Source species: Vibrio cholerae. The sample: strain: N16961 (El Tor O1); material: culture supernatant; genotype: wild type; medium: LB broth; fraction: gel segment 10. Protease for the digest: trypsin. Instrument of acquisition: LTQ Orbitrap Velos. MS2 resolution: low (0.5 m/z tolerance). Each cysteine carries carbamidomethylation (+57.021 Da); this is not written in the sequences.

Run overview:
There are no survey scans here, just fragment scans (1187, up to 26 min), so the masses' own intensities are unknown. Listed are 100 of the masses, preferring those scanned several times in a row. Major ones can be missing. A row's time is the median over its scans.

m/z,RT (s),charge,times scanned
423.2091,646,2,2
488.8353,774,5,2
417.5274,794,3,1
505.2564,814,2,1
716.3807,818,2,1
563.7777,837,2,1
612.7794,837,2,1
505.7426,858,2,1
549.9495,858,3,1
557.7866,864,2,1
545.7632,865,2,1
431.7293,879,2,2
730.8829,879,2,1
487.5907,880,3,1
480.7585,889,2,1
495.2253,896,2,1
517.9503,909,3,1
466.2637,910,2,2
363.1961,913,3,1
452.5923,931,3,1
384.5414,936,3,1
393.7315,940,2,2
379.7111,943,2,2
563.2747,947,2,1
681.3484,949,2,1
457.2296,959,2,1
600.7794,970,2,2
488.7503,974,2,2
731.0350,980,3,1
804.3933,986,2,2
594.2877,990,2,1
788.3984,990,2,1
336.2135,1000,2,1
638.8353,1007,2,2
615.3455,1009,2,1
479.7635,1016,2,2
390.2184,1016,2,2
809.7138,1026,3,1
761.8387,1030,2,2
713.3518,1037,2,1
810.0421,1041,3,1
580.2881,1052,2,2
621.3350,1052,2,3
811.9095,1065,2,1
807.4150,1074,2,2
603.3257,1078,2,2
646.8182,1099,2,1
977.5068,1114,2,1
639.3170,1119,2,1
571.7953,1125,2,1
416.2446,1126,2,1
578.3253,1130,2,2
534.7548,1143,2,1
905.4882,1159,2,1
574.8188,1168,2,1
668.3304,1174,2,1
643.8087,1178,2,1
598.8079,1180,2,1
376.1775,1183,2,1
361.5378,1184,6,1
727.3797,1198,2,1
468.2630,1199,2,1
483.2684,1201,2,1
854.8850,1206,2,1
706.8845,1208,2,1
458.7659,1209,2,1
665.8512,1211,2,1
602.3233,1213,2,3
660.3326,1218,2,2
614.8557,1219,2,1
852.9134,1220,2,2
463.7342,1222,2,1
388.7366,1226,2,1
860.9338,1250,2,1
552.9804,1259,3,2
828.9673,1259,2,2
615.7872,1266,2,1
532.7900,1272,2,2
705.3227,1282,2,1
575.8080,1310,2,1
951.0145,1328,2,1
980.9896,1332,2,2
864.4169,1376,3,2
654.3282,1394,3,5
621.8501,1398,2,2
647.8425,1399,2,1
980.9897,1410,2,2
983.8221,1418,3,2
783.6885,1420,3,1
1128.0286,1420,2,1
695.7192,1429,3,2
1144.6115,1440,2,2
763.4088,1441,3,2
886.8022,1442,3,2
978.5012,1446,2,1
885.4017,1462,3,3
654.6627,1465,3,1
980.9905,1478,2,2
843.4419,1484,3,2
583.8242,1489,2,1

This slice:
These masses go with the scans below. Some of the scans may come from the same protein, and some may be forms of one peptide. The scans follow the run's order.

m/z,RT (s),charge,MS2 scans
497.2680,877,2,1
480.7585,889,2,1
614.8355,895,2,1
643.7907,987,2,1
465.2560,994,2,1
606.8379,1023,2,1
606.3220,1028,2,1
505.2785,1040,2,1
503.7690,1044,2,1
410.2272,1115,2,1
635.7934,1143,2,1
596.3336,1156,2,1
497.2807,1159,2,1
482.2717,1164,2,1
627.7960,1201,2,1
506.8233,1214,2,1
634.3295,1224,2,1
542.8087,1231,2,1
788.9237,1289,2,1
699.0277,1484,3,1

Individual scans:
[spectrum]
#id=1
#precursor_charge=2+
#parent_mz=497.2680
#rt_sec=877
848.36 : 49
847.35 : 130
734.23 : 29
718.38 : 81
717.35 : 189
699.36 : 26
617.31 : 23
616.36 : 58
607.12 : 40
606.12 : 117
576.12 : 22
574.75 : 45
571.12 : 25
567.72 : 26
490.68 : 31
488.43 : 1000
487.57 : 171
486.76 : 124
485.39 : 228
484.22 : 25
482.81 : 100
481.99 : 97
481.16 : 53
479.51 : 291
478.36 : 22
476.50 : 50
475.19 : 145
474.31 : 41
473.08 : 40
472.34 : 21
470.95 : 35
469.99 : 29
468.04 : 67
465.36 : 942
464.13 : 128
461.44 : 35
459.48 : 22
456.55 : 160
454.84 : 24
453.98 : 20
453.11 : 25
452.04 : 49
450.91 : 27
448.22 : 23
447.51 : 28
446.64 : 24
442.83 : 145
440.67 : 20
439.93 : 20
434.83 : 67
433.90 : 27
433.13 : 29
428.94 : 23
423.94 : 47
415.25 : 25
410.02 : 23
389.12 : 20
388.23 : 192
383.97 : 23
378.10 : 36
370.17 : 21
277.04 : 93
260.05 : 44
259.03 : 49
Matched peaks: y3 at 388.23 | y5 at 616.36 | y6 at 717.35 | b2 at 277.04 | b3 at 378.10 | b5 at 606.12 | b6 at 734.23 | b7 at 847.35 | y6-H2O at 699.36 | b2-H2O at 259.03 | b4-H2O at 473.08 | p-H2O(2+) at 488.43 | y3 isotope at 389.12 | b5 isotope at 607.12 | y5 isotope at 617.31 | y6 isotope at 718.38 | b7 isotope at 848.36
Best match: M(ox)ETIDKIK
Match confidence: good, 95%
Next best: none
From: Glutaredoxin (FXF03_12455, A0ABD7SKE5)

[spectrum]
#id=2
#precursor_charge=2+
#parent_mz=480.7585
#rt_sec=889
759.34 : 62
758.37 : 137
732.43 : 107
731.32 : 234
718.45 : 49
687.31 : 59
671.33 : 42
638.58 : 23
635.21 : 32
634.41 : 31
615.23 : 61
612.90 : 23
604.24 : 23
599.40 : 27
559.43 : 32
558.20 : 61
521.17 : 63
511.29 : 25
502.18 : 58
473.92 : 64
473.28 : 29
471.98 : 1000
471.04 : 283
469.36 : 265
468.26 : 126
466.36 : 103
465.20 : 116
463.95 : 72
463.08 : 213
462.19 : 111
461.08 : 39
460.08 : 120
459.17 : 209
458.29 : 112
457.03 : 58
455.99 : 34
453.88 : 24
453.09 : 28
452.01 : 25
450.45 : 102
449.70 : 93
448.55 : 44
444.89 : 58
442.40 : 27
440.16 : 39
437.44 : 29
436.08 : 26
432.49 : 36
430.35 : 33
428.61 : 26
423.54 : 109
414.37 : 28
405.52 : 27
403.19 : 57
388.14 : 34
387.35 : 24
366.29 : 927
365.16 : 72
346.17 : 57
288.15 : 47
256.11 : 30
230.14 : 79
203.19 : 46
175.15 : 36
Matched peaks: y3 at 346.17 | y4 at 459.17 | y5 at 558.20 | y6 at 687.31 | y7 at 758.37 | b4 at 403.19 | b5 at 502.18 | b6 at 615.23 | b3-H2O at 256.11 | p-H2O(2+) at 471.98 | y7 isotope at 759.34
Best match: TTAEVINGR
Match confidence: firm, 99%
Next best: none
From: Methyl-accepting chemotaxis protein (EYB64_13785, A0A7Z7VMZ5)

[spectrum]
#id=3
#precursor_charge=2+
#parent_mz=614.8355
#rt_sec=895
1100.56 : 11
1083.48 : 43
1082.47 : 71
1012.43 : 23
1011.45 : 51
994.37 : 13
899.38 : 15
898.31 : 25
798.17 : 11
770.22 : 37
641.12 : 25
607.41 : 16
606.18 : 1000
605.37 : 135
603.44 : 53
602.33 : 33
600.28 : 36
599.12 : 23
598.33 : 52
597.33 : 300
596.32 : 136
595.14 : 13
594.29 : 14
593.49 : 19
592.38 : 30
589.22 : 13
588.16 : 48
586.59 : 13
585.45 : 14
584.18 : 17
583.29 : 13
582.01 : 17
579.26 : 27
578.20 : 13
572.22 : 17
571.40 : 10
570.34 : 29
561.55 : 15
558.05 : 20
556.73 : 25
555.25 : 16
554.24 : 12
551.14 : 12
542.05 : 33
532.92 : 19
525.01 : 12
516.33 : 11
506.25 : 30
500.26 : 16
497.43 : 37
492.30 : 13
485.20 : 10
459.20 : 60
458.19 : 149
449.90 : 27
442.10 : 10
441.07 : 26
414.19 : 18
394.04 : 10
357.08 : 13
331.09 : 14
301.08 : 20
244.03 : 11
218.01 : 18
Matched peaks: y4 at 459.20 | y5 at 588.16 | b5 at 641.12 | b6 at 770.22 | b7 at 898.31 | b8 at 1011.45 | y5-H2O at 570.34 | p-H2O(2+) at 606.18 | y5-H2O isotope at 571.40 | y5 isotope at 589.22 | b7 isotope at 899.38 | b8 isotope at 1012.43
Best match: QRLNEEQLAK
Match confidence: firm, 98%
Next best: none
From: Protein FlaG (flaG, P0C6D4)

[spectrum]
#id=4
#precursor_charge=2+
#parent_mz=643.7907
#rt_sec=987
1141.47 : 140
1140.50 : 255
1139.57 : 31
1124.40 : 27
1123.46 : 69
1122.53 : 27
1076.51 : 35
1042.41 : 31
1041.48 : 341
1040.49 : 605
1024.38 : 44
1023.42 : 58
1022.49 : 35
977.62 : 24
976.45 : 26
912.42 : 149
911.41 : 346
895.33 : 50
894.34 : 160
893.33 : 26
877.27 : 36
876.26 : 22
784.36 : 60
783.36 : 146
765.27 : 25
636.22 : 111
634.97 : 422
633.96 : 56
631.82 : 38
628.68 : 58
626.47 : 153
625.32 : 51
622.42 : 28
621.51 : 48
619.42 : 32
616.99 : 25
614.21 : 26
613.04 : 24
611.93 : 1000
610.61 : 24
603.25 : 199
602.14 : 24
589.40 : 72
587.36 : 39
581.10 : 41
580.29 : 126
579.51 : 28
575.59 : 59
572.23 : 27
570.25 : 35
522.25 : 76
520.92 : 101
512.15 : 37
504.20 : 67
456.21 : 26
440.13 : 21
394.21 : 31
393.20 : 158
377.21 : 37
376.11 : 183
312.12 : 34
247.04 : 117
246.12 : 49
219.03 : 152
Matched peaks: y2 at 246.12 | y3 at 393.20 | y4 at 522.25 | y5 at 636.22 | y6 at 783.36 | y7 at 911.41 | y7(2+) at 456.21 | y8 at 1040.49 | y8(2+) at 520.92 | y9 at 1139.57 | y9(2+) at 570.25 | b2 at 247.04 | b3 at 376.11 | b4 at 504.20 | b6 at 765.27 | b7 at 894.34 | b9 at 1140.50 | y7-H2O at 893.33 | y8-H2O at 1022.49 | b7-H2O at 876.26 | b7-NH3 at 877.27 | b9-NH3 at 1123.46 | a2 at 219.03 | p-H2O(2+) at 634.97 | b3 isotope at 377.21 | y3 isotope at 394.21 | y6 isotope at 784.36 | b7 isotope at 895.33 | y7 isotope at 912.42 | b9-NH3 isotope at 1124.40 | b9 isotope at 1141.47
Best match: M(ox)VEQM(ox)NEFVK
Match confidence: firm, 99%
Next best: none
From: Protein FlaG (flaG, P0C6D4)

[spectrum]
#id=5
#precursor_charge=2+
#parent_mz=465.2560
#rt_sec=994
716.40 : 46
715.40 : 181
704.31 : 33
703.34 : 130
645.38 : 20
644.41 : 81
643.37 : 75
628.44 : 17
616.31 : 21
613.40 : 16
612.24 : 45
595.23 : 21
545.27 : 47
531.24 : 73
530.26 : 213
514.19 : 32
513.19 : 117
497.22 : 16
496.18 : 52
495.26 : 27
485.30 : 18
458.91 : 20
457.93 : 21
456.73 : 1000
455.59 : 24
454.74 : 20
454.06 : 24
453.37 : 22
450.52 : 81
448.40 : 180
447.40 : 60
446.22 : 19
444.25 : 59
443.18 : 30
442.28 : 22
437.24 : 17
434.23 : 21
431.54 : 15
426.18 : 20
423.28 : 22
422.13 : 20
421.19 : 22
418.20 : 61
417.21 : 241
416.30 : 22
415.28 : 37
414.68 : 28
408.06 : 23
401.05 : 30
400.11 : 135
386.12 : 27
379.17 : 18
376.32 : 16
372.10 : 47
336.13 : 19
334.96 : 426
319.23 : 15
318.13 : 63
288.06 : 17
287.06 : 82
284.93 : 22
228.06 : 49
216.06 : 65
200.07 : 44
Matched peaks: y3 at 318.13 | y4 at 417.21 | y5 at 530.26 | y6 at 643.37 | b3 at 287.06 | b4 at 400.11 | b5 at 513.19 | b6 at 612.24 | b5-H2O at 495.26 | b5-NH3 at 496.18 | b6-NH3 at 595.23 | a4 at 372.10 | b4 isotope at 401.05 | y4 isotope at 418.20 | b5-NH3 isotope at 497.22 | b5 isotope at 514.19 | y5 isotope at 531.24 | b6 isotope at 613.40
Best match: DGNLIVNGK
Match confidence: firm, 99%
Next best: none
From: Glyceraldehyde-3-phosphate dehydrogenase (gapA, A0A085S6B3)

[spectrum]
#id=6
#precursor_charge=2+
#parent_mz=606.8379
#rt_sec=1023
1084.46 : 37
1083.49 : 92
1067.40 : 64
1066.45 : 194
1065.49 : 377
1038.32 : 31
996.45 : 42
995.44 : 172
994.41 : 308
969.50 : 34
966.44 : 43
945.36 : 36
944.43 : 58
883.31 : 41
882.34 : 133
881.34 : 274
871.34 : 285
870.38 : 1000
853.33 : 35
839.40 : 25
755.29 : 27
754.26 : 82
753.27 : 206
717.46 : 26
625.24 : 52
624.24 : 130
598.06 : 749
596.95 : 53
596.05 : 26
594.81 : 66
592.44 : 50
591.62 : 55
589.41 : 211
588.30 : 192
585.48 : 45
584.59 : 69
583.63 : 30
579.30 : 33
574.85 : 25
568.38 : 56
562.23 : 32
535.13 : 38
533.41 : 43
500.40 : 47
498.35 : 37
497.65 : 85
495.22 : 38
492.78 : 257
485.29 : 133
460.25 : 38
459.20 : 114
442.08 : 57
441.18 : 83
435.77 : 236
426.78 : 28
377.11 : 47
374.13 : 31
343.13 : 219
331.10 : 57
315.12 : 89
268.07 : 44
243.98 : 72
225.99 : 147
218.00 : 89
Matched peaks: y3 at 374.13 | y5 at 588.30 | y8 at 870.38 | y8(2+) at 435.77 | y9 at 969.50 | y9(2+) at 485.29 | b3 at 243.98 | b4 at 343.13 | b9 at 839.40 | y8-NH3 at 853.33 | b3-H2O at 225.99 | a4 at 315.12 | p-H2O(2+) at 598.06 | y8 isotope at 871.34
Best match: GSVVPANTIAQR
Match confidence: firm, 99%
Next best: none
From: Isocitrate lyase (aceA, A0ABD7SK74)

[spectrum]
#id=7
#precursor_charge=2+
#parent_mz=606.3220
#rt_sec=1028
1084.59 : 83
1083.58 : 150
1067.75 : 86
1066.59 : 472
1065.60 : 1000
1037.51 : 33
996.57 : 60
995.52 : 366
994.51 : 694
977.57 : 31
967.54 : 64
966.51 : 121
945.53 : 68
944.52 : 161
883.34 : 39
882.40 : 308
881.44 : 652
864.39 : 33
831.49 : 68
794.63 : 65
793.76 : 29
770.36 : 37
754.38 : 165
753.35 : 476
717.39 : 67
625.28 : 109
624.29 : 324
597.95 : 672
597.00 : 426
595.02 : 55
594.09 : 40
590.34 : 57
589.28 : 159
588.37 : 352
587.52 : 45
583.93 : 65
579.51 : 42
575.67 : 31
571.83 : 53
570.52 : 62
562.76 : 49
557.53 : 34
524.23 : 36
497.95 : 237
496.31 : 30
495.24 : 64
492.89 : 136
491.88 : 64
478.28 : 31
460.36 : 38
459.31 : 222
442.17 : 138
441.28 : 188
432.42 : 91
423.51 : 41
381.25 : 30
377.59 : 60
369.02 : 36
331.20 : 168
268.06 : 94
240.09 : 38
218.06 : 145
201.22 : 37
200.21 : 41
Compared with scan 3, the neutral mass is about 17.03 Da lighter. The peaks in common include that scan's y4 and y5. Moved by the same mass: that scan's b5 to 624.29, b6 to 753.35, b7 to 881.44, b8 to 994.51.
Matched peaks: y2 at 218.06 | y3 at 331.20 | y4 at 459.31 | y5 at 588.37 | y6 at 717.39 | y7 at 831.49 | y8 at 944.52 | b2 at 268.06 | b3 at 381.25 | b4 at 495.24 | b5 at 624.29 | b6 at 753.35 | b7 at 881.44 | b8 at 994.51 | b8(2+) at 497.95 | b9 at 1065.60 | y2-H2O at 200.21 | y4-H2O at 441.28 | y9-NH3 at 1083.58 | b4-NH3 at 478.28 | b7-NH3 at 864.39 | b8-NH3 at 977.57 | a2 at 240.09 | a8 at 966.51 | a9 at 1037.51 | p-H2O(2+) at 597.00 | y4 isotope at 460.36 | y5 isotope at 589.28 | b5 isotope at 625.28 | b6 isotope at 754.38 | b7 isotope at 882.40 | y8 isotope at 945.53 | b8 isotope at 995.52 | b9 isotope at 1066.59 | y9-NH3 isotope at 1084.59
Best match: (pyro)-QRLNEEQLAK
Match confidence: firm, 99%
Next best: none
From: Protein FlaG (flaG, P0C6D4)

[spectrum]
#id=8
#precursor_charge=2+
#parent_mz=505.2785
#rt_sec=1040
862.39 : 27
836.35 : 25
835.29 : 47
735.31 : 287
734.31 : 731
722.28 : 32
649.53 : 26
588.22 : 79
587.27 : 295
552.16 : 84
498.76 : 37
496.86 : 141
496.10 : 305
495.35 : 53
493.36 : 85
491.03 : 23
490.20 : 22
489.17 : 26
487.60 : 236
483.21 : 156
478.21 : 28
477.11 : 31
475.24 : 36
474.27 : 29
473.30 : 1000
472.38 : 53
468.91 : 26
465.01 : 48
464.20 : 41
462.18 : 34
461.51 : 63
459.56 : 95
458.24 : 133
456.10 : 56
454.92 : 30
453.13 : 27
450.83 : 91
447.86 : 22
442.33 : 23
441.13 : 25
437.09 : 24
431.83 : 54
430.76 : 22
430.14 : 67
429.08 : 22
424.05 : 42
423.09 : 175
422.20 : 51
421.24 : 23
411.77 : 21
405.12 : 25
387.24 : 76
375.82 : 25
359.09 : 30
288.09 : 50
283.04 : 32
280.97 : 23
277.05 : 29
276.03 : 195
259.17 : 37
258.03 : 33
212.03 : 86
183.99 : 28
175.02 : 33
Matched peaks: y1 at 175.02 | y2 at 288.09 | y3 at 387.24 | y4 at 458.24 | y5 at 587.27 | y6 at 734.31 | y7 at 862.39 | b2 at 276.03 | b3 at 423.09 | b4 at 552.16 | b6 at 722.28 | b7 at 835.29 | b2-H2O at 258.03 | b3-H2O at 405.12 | p-H2O(2+) at 496.10 | b3 isotope at 424.05 | y5 isotope at 588.22 | y6 isotope at 735.31 | b7 isotope at 836.35
Best match: M(ox)KFEAVLR
Match confidence: firm, 99%
Next best: none
From: Large ribosomal subunit protein bL25 (rplY, Q9KRK0)

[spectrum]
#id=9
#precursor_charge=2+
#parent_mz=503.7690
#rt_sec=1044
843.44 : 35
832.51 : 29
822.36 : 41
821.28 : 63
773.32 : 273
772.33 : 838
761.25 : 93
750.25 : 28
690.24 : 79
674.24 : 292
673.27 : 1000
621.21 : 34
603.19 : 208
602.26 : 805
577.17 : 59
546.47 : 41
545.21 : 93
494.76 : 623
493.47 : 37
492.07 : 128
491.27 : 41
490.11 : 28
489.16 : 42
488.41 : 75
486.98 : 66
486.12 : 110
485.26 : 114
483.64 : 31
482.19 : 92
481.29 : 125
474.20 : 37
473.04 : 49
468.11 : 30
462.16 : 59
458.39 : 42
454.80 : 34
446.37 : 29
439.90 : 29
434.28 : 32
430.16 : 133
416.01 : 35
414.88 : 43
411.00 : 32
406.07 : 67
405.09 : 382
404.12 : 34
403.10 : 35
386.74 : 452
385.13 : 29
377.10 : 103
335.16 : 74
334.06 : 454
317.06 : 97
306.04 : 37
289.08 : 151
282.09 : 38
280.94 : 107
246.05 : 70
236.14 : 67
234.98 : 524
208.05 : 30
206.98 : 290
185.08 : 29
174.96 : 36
Matched peaks: y1 at 174.96 | y2 at 246.05 | y3 at 317.06 | y4 at 430.16 | y5 at 545.21 | y6 at 602.26 | y7 at 673.27 | y8 at 772.33 | y8(2+) at 386.74 | y9 at 843.44 | b2 at 234.98 | b3 at 334.06 | b4 at 405.09 | b5 at 462.16 | b6 at 577.17 | b7 at 690.24 | b8 at 761.25 | a2 at 206.98 | a3 at 306.04 | a4 at 377.10 | p-H2O(2+) at 494.76 | b4 isotope at 406.07 | y6 isotope at 603.19 | y7 isotope at 674.24 | y8 isotope at 773.32
Best match: YAVAGDIAAR
Match confidence: firm, 99%
Next best: none
From: Isoaspartyl peptidase (FXE67_01950, A0A5C9T3D7)

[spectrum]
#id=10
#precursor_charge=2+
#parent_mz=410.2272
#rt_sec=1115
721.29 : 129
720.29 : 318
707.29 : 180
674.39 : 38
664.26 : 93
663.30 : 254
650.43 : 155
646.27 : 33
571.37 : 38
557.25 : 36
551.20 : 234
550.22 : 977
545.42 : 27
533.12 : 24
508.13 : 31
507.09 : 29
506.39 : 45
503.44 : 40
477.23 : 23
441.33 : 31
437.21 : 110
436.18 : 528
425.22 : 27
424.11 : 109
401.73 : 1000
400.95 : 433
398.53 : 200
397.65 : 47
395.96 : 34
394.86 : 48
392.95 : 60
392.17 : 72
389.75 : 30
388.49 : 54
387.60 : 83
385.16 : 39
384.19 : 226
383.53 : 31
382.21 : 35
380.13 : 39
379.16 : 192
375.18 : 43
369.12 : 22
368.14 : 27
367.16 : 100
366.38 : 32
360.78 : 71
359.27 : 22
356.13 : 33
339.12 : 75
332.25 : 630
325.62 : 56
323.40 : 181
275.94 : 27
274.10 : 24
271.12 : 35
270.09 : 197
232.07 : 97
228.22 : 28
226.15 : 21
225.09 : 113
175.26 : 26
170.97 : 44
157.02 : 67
Matched peaks: y2 at 232.07 | y3 at 379.16 | y4 at 436.18 | y5 at 550.22 | y6 at 663.30 | y6(2+) at 332.25 | y7 at 720.29 | b3 at 270.09 | b4 at 384.19 | b5 at 441.33 | y6-NH3 at 646.27 | b4-NH3 at 367.16 | b5-NH3 at 424.11 | a4 at 356.13 | p-H2O(2+) at 400.95 | b4-NH3 isotope at 368.14 | y3 isotope at 380.13 | b4 isotope at 385.16 | b5-NH3 isotope at 425.22 | y4 isotope at 437.21 | y5 isotope at 551.20 | y6 isotope at 664.26 | y7 isotope at 721.29
Best match: VGINGFGR
Match confidence: firm, 99%
Next best: none
From: Glyceraldehyde-3-phosphate dehydrogenase (gapA, A0A085S6B3)

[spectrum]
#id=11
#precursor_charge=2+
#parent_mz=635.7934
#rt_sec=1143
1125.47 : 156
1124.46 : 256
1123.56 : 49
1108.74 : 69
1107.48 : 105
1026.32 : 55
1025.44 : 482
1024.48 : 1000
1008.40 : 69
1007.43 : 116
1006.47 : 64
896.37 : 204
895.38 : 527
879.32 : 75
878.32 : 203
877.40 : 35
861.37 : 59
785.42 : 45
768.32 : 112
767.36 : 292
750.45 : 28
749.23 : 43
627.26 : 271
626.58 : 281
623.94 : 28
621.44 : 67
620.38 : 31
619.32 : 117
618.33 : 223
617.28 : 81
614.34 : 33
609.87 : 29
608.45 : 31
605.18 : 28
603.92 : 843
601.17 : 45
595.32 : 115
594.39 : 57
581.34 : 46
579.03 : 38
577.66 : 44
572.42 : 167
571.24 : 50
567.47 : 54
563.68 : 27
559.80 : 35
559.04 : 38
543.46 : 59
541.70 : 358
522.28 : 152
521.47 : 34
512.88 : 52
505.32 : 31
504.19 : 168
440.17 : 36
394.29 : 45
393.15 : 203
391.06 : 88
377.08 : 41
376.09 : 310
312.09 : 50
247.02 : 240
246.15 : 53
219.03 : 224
Relative to scan 4, the neutral mass is about 15.99 Da lighter. Recurring here: that scan's b2, b3, b4, y2, y3 and y4. Shifted by that mass: that scan's b6 to 749.23, b7 to 878.32, b9 to 1124.46, y6 to 767.36, y7 to 895.38.
Matched peaks: y2 at 246.15 | y3 at 393.15 | y4 at 522.28 | y6 at 767.36 | y7 at 895.38 | y8 at 1024.48 | y8(2+) at 512.88 | y9 at 1123.56 | b2 at 247.02 | b3 at 376.09 | b4 at 504.19 | b6 at 749.23 | b7 at 878.32 | b9 at 1124.46 | y5-H2O at 618.33 | y7-H2O at 877.40 | y8-H2O at 1006.47 | b5-H2O at 617.28 | b7-NH3 at 861.37 | b9-NH3 at 1107.48 | a2 at 219.03 | b8-H2O or y8-NH3 at 1007.43 | p-H2O(2+) at 626.58 | b3 isotope at 377.08 | y3 isotope at 394.29 | y6 isotope at 768.32 | b7 isotope at 879.32 | y7 isotope at 896.37 | b9 isotope at 1125.47
Best match: M(ox)VEQMNEFVK
Match confidence: firm, 99%
Next best: none
From: Protein FlaG (flaG, P0C6D4)

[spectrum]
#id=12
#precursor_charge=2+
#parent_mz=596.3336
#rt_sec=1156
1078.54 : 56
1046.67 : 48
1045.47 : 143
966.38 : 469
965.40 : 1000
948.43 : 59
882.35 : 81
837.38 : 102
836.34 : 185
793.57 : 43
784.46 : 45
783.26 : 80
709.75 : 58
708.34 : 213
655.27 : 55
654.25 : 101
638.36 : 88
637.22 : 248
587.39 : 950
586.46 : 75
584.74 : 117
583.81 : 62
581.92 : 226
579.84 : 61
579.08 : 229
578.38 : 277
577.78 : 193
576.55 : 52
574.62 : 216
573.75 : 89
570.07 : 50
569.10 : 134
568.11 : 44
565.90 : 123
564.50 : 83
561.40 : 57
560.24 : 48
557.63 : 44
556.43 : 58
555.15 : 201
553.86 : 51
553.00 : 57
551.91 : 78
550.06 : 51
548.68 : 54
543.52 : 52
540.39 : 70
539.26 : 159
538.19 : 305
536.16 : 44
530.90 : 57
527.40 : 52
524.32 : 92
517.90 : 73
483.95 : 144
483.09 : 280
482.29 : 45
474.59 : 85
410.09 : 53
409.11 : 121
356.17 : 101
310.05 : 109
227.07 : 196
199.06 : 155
Matched peaks: y2 at 310.05 | y3 at 409.11 | y4 at 538.19 | y5 at 637.22 | y6 at 708.34 | y7 at 836.34 | y8 at 965.40 | y8(2+) at 483.09 | y9 at 1078.54 | b2 at 227.07 | b3 at 356.17 | b5 at 555.15 | b6 at 654.25 | b7 at 783.26 | b8 at 882.35 | b9 at 1045.47 | y8-NH3 at 948.43 | a2 at 199.06 | p-H2O(2+) at 587.39 | y5 isotope at 638.36 | b6 isotope at 655.27 | b7 isotope at 784.46 | y7 isotope at 837.38 | y8 isotope at 966.38
Best match: IIEQAVEVYK
Match confidence: firm, 99%
Next best: none
From: Protein translocase subunit SecA (secA, Q9KPH4)

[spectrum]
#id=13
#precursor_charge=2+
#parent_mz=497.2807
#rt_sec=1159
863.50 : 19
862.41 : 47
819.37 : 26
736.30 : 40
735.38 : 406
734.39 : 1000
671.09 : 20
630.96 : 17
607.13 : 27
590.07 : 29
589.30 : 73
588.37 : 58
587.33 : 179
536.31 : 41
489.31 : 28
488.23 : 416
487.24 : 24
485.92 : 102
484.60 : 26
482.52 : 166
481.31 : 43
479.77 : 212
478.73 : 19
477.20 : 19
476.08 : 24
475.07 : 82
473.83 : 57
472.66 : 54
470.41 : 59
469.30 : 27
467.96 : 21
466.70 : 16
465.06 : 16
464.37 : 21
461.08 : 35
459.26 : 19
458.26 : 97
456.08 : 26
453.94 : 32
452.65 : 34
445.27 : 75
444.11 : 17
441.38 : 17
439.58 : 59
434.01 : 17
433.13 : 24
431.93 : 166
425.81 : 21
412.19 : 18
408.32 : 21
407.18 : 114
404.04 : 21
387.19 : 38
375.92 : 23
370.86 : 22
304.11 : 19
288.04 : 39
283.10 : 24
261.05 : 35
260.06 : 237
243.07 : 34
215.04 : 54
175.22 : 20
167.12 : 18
Compared with scan 8, the neutral mass is about 16.00 Da lighter. Recurring here: that scan's y3, y4, y5, y6 and y7. Shifted by that mass: that scan's b2 to 260.06, b3 to 407.18, b4 to 536.31, b7 to 819.37.
Matched peaks: y3 at 387.19 | y4 at 458.26 | y5 at 587.33 | y6 at 734.39 | y7 at 862.41 | y7(2+) at 431.93 | b2 at 260.06 | b3 at 407.18 | b4 at 536.31 | b7 at 819.37 | b2-NH3 at 243.07 | b5-H2O at 589.30 | p-H2O(2+) at 488.23 | b3 isotope at 408.32 | y4 isotope at 459.26 | y5 isotope at 588.37 | y6 isotope at 735.38 | y7 isotope at 863.50
Best match: MKFEAVLR
Match confidence: firm, 99%
Next best: none
From: Large ribosomal subunit protein bL25 (rplY, Q9KRK0)

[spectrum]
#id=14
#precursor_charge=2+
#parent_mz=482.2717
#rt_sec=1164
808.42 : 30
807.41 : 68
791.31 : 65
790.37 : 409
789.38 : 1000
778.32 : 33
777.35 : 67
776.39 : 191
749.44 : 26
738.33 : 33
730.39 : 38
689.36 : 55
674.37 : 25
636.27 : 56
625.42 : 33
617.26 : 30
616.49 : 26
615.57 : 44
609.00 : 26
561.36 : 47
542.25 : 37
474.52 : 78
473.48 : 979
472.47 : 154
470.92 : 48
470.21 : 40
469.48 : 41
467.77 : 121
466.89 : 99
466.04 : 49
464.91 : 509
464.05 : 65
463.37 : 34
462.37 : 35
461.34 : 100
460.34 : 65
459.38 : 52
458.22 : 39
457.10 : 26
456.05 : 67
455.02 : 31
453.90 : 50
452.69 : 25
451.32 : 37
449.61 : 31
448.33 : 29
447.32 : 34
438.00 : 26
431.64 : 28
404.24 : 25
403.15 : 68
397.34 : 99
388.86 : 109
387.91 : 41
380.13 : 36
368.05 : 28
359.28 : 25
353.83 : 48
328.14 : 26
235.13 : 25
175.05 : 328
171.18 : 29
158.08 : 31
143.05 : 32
Matched peaks: y1 at 175.05 | y3 at 403.15 | y6(2+) at 397.34 | b2 at 171.18 | b5 at 561.36 | b6 at 674.37 | b7 at 789.38 | y1-NH3 at 158.08 | y4-NH3 at 542.25 | y5-NH3 at 689.36 | y6-NH3 at 776.39 | a2 at 143.05 | p-H2O(2+) at 473.48 | y3 isotope at 404.24 | y6-NH3 isotope at 777.35 | b7 isotope at 790.37
Best match: GLSFRLDR
Match confidence: good, 90%
Next best: none
From: Protein FlaG (flaG, P0C6D4)

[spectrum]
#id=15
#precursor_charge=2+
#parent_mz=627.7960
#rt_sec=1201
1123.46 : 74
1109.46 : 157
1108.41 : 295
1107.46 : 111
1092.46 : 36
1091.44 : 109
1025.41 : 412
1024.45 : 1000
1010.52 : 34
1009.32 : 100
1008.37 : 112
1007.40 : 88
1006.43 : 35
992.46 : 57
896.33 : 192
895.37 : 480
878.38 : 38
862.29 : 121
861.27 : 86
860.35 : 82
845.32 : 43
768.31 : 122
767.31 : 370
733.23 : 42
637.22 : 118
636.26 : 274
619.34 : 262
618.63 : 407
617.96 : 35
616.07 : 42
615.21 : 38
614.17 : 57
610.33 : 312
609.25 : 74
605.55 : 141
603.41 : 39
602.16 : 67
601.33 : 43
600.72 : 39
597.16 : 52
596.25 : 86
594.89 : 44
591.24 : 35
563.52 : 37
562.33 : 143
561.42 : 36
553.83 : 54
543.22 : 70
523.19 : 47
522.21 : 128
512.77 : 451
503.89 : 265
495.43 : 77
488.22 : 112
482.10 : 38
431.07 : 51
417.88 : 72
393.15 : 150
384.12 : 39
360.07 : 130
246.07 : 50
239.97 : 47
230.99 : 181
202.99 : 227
Against scan 11, this peptide measures about 15.99 Da lighter. The peaks in common include that scan's y2, y3, y4, y6, y7, y8, y8(2+) and y9. Moved by the same mass: that scan's b2 to 230.99, b3 to 360.07, b4 to 488.22, b6 to 733.23, b7 to 862.29.
Matched peaks: y2 at 246.07 | y3 at 393.15 | y4 at 522.21 | y5 at 636.26 | y6 at 767.31 | y6(2+) at 384.12 | y7 at 895.37 | y8 at 1024.45 | y8(2+) at 512.77 | y9 at 1123.46 | y9(2+) at 562.33 | b2 at 230.99 | b3 at 360.07 | b4 at 488.22 | b6 at 733.23 | b7 at 862.29 | b9 at 1108.41 | y7-NH3 at 878.38 | y8-H2O at 1006.43 | y8-NH3 at 1007.40 | y8-H2O(2+) at 503.89 | b5-H2O at 601.33 | b5-NH3 at 602.16 | b7-NH3 at 845.32 | b8-NH3 at 992.46 | b9-NH3 at 1091.44 | a2 at 202.99 | a5 at 591.24 | p-H2O(2+) at 618.63 | y4 isotope at 523.19 | y5 isotope at 637.22 | y6 isotope at 768.31 | y7 isotope at 896.33 | y8 isotope at 1025.41 | b9-NH3 isotope at 1092.46 | b9 isotope at 1109.46
Best match: MVEQMNEFVK
Match confidence: firm, 99%
Next best: none
From: Protein FlaG (flaG, P0C6D4)

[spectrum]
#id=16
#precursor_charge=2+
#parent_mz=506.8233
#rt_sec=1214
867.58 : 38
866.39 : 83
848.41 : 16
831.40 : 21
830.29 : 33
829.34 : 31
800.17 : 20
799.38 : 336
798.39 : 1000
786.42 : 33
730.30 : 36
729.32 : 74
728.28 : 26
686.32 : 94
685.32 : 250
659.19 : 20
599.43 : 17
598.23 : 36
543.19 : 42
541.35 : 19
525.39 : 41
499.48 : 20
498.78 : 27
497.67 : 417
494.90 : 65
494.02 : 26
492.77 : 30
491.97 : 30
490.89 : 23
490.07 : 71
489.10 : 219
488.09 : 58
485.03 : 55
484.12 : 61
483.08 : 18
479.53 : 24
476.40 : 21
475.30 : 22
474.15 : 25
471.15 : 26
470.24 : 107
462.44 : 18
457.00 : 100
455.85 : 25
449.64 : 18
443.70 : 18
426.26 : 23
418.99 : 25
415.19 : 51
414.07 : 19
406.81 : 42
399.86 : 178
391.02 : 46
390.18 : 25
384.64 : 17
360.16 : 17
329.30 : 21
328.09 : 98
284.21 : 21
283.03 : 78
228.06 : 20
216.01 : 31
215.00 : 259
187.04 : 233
Matched peaks: y4 at 470.24 | y5 at 598.23 | y6 at 685.32 | y7 at 798.39 | y7(2+) at 399.86 | b2 at 215.00 | b3 at 328.09 | b4 at 415.19 | b5 at 543.19 | b8 at 866.39 | b8-H2O at 848.41 | a2 at 187.04 | p-H2O(2+) at 497.67 | y4 isotope at 471.15 | y5 isotope at 599.43 | y6 isotope at 686.32 | y7 isotope at 799.38 | b8 isotope at 867.58
Best match: TIISQPLIK
Match confidence: firm, 99%
Next best: none
From: Methyl-accepting chemotaxis protein (EYB64_13785, A0A7Z7VMZ5)

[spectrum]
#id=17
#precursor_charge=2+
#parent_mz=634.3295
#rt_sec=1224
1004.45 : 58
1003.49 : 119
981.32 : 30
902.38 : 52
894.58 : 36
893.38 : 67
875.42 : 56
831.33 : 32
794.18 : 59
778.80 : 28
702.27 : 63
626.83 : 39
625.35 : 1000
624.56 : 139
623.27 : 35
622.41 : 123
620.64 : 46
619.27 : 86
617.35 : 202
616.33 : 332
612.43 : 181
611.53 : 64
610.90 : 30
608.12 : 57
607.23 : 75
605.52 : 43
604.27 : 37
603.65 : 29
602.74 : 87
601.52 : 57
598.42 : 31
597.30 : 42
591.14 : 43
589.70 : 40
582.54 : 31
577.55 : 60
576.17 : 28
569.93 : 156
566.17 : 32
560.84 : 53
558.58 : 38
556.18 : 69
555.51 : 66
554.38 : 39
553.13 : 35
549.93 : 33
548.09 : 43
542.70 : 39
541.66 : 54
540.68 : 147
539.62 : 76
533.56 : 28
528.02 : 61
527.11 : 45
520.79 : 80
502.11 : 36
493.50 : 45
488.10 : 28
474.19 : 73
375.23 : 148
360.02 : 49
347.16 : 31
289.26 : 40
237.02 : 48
Matched peaks: y3 at 375.23 | y4 at 474.19 | y6 at 702.27 | y7 at 831.33 | y8 at 902.38 | y9 at 1003.49 | b5 at 566.17 | b7 at 794.18 | b8 at 893.38 | b5-H2O at 548.09 | b8-H2O at 875.42 | a2 at 237.02 | p-H2O(2+) at 625.35 | y9 isotope at 1004.45
Best match: TYTAEEVVSLR
Match confidence: firm, 99%
Next best: none
From: Isocitrate lyase (aceA, A0ABD7SK74)

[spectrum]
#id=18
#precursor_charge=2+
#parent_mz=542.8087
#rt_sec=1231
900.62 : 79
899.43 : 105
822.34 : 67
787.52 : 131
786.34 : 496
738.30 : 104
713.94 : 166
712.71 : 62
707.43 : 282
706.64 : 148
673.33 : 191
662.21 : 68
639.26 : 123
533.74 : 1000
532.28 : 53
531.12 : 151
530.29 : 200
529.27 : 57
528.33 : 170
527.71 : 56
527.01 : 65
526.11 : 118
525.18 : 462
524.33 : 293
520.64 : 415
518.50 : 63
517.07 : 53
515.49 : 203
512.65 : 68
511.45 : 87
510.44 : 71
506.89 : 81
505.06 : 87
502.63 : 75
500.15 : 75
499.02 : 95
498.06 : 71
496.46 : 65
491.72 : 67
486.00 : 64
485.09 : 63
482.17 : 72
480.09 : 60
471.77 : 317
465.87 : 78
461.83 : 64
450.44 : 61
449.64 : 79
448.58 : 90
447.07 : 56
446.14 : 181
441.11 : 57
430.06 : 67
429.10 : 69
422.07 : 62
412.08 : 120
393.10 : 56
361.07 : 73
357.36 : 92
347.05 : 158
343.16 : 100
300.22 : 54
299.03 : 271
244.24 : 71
Matched peaks: y3 at 347.05 | y4 at 446.14 | y6 at 673.33 | y7 at 786.34 | y8 at 899.43 | b3 at 299.03 | b4 at 412.08 | b6 at 639.26 | b7 at 738.30 | y4-NH3 at 429.10 | p-H2O(2+) at 533.74 | y4 isotope at 447.07 | y7 isotope at 787.52
Best match: NAIINIVDGR
Match confidence: firm, 99%
Next best: none
From: Maltodextrin-binding protein (malE, K7SUD6)

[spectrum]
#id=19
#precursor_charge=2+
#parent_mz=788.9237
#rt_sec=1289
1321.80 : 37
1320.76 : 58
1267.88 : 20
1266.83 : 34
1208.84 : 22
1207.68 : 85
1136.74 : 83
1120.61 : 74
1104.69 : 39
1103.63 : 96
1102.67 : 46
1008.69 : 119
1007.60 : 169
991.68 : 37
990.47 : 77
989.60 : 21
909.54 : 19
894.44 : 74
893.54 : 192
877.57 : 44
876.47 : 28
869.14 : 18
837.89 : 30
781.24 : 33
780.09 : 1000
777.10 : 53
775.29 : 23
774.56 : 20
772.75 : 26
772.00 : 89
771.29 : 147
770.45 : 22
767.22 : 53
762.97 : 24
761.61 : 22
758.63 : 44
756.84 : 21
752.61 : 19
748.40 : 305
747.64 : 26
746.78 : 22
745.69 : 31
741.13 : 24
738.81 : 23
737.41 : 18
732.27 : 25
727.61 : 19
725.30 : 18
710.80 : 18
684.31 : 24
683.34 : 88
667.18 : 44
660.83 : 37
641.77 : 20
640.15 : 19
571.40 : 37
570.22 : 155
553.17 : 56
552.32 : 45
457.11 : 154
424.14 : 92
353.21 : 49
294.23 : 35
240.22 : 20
Matched peaks: y2 at 294.23 | y3 at 457.11 | y5 at 683.34 | y7 at 893.54 | y9 at 1136.74 | y10 at 1207.68 | y11 at 1320.76 | y11(2+) at 660.83 | b6 at 684.31 | b8 at 894.44 | b10 at 1120.61 | b2-NH3 at 240.22 | b3-NH3 at 353.21 | b4-NH3 at 424.14 | b5-NH3 at 553.17 | b8-NH3 at 877.57 | b10-H2O at 1102.67 | b10-NH3 at 1103.63 | y4 or b5 at 570.22 | y8 or b9 at 1007.60 | p-H2O(2+) at 780.09 | b10-NH3 isotope at 1104.69 | y10 isotope at 1208.84 | y11 isotope at 1321.80
Best match: QQIAENPILLYM(ox)K
Match confidence: firm, 99%
Next best: none
From: Glutaredoxin (FXF03_12455, A0ABD7SKE5)

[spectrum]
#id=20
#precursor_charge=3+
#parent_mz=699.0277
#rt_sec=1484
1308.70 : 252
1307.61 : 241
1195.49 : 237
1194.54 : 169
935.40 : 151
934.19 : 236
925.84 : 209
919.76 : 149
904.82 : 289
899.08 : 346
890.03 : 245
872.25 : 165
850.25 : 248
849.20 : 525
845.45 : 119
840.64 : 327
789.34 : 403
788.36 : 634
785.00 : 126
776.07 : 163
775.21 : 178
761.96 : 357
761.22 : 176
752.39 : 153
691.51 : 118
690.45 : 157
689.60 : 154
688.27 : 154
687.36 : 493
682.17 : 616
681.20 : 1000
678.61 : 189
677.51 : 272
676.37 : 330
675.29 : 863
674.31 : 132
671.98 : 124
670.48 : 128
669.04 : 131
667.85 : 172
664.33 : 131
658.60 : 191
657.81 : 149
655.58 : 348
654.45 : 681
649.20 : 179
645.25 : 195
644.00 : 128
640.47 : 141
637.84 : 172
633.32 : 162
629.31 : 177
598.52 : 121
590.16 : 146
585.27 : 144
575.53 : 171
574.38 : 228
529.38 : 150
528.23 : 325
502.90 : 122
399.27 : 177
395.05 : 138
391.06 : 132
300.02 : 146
Matched peaks: y5 at 574.38 | y14(2+) at 849.20 | y16(2+) at 934.19 | b3 at 300.02 | b4 at 399.27 | b5 at 528.23 | b10 at 1194.54 | b13-H2O(2+) at 752.39 | b11-H2O(2+) or y11-H2O(2+) at 645.25 | y11(2+) or b11(2+) at 654.45 | y6 or b6 at 675.29 | y7 or b7 at 788.36 | y11 or b11 at 1307.61 | b5 isotope at 529.38
Best match: DLAVEFIENYLLTNDGLR
Match confidence: firm, 99%
Next best: none
From: Maltodextrin-binding protein (malE, K7SUD6)

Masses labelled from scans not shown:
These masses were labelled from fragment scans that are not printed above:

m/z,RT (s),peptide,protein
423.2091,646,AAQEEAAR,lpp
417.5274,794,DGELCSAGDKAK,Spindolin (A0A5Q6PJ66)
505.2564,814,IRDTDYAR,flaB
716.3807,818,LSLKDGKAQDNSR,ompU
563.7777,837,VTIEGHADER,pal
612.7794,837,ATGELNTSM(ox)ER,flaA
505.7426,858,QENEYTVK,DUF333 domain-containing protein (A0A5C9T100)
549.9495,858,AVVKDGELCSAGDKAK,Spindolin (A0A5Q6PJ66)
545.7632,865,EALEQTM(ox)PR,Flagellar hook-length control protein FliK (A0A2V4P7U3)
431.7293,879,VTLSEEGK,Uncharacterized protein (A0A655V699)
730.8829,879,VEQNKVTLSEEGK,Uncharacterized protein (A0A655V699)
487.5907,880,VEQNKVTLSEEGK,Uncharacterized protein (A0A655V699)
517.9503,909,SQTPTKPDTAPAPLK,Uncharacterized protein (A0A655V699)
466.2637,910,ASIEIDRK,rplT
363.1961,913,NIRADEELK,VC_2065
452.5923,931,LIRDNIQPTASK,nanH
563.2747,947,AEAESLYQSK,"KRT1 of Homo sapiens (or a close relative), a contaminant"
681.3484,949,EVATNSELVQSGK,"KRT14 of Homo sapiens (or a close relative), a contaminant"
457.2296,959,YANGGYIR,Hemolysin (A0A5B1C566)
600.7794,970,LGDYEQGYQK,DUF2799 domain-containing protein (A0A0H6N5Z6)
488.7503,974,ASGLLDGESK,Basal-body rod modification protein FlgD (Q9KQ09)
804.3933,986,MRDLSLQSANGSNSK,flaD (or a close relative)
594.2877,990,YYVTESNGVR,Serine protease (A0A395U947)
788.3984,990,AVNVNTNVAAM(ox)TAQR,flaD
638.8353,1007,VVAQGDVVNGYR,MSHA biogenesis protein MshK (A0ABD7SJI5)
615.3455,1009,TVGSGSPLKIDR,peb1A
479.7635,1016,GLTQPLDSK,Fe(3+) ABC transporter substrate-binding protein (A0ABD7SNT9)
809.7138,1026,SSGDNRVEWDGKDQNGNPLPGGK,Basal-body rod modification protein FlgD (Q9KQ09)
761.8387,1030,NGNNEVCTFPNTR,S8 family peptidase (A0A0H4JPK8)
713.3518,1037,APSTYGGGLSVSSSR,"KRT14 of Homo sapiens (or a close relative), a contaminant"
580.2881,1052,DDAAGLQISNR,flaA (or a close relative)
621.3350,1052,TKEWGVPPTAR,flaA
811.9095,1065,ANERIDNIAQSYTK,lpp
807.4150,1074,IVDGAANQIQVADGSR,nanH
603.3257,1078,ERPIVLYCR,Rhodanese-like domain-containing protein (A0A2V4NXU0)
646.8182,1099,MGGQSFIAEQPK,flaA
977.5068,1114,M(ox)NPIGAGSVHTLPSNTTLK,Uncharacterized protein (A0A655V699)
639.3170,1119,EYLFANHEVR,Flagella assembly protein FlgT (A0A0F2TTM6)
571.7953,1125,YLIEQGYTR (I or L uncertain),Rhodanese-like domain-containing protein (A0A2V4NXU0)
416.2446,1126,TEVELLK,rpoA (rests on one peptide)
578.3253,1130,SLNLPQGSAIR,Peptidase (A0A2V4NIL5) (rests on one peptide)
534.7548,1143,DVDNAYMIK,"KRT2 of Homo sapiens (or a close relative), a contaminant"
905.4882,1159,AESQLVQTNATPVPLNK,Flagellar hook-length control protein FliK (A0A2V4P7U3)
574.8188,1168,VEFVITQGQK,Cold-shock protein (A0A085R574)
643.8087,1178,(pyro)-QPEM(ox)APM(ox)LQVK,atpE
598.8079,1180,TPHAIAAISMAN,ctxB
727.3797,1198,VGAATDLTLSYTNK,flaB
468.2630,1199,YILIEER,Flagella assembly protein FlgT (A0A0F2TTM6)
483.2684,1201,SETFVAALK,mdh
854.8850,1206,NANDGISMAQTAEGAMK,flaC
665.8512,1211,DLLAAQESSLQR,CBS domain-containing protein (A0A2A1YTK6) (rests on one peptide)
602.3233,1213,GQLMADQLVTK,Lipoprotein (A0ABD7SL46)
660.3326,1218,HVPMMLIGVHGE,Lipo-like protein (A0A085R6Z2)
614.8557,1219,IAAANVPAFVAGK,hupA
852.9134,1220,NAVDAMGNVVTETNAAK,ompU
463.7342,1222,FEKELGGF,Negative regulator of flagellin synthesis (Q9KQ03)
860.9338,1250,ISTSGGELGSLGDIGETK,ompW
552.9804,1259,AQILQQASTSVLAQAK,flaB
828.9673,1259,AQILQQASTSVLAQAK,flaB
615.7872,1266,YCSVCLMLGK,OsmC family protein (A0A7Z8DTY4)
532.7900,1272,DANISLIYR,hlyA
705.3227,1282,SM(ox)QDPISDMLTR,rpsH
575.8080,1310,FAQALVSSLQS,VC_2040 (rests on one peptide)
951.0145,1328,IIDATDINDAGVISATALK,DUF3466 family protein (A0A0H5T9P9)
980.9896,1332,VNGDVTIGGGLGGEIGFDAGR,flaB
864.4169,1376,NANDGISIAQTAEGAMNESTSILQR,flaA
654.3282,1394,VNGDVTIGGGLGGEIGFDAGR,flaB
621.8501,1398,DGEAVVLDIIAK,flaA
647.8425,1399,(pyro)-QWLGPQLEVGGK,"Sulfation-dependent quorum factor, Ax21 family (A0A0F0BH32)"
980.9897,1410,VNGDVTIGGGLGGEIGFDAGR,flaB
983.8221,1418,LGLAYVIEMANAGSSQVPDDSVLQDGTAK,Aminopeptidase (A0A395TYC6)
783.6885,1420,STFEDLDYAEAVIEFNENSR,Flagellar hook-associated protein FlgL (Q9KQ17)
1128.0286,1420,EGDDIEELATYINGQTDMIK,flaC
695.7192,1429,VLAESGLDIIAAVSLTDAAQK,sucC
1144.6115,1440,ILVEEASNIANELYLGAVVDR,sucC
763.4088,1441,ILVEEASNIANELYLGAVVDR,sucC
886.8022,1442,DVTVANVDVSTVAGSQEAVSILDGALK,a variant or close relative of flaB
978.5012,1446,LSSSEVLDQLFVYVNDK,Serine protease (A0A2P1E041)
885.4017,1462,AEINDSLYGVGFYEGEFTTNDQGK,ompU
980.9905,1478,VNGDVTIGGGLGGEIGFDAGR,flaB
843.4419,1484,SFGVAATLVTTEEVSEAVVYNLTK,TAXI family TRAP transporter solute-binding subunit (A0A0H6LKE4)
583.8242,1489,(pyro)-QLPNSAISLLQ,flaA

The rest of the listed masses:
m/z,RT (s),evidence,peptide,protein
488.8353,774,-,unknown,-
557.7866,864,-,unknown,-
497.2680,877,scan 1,M(ox)ETIDKIK,Glutaredoxin (A0ABD7SKE5)
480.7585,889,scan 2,TTAEVINGR,Methyl-accepting chemotaxis protein (A0A7Z7VMZ5)
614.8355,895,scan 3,QRLNEEQLAK,flaG
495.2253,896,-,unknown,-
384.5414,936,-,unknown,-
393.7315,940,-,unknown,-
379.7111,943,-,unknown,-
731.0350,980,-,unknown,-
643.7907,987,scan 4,M(ox)VEQM(ox)NEFVK,flaG
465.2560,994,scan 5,DGNLIVNGK,gapA
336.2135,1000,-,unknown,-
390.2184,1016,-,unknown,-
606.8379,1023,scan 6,GSVVPANTIAQR,aceA
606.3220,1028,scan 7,(pyro)-QRLNEEQLAK,flaG
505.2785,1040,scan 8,M(ox)KFEAVLR,rplY
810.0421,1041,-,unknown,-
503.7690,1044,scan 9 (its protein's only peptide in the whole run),YAVAGDIAAR,Isoaspartyl peptidase (A0A5C9T3D7) (rests on one peptide)
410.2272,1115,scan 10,VGINGFGR,gapA
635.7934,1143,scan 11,M(ox)VEQMNEFVK,flaG
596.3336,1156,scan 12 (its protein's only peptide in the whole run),IIEQAVEVYK,secA (rests on one peptide)
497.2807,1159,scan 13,MKFEAVLR,rplY
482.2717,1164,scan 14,GLSFRLDR,flaG
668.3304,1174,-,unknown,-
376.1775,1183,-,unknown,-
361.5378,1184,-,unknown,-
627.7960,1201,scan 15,MVEQMNEFVK,flaG
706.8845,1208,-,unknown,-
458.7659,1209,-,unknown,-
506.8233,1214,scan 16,TIISQPLIK,Methyl-accepting chemotaxis protein (A0A7Z7VMZ5)
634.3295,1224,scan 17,TYTAEEVVSLR,aceA
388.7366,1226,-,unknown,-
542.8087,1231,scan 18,NAIINIVDGR,malE
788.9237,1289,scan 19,QQIAENPILLYM(ox)K,Glutaredoxin (A0ABD7SKE5)
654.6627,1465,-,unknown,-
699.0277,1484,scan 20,DLAVEFIENYLLTNDGLR,malE

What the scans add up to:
- Scans 1 and 19: 2 peptides of Glutaredoxin (FXF03_12455, A0ABD7SKE5). These scans cover residues 1-21 of its 110 residues.
- Scans 2 and 16: 2 peptides of Methyl-accepting chemotaxis protein (EYB64_13785, A0A7Z7VMZ5). These scans cover residues 52-60 and 82-90 of its 624 residues.
- Scans 3, 4, 7, 11, 14 and 15: 3 peptides of Protein FlaG (flaG, P0C6D4). These scans cover residues 74-93 and 98-105 of its 153 residues.
- Scans 5 and 10: 2 peptides of Glyceraldehyde-3-phosphate dehydrogenase (gapA, A0A085S6B3). These scans cover residues 5-12 and 62-70 of its 331 residues.
- Scans 6 and 17: 2 peptides of Isocitrate lyase (aceA, A0ABD7SK74). These scans cover residues 28-50 of its 437 residues.
- Scans 18 and 20: 2 peptides of Maltodextrin-binding protein (malE, K7SUD6). These scans cover residues 310-327 and 381-390 of its 406 residues.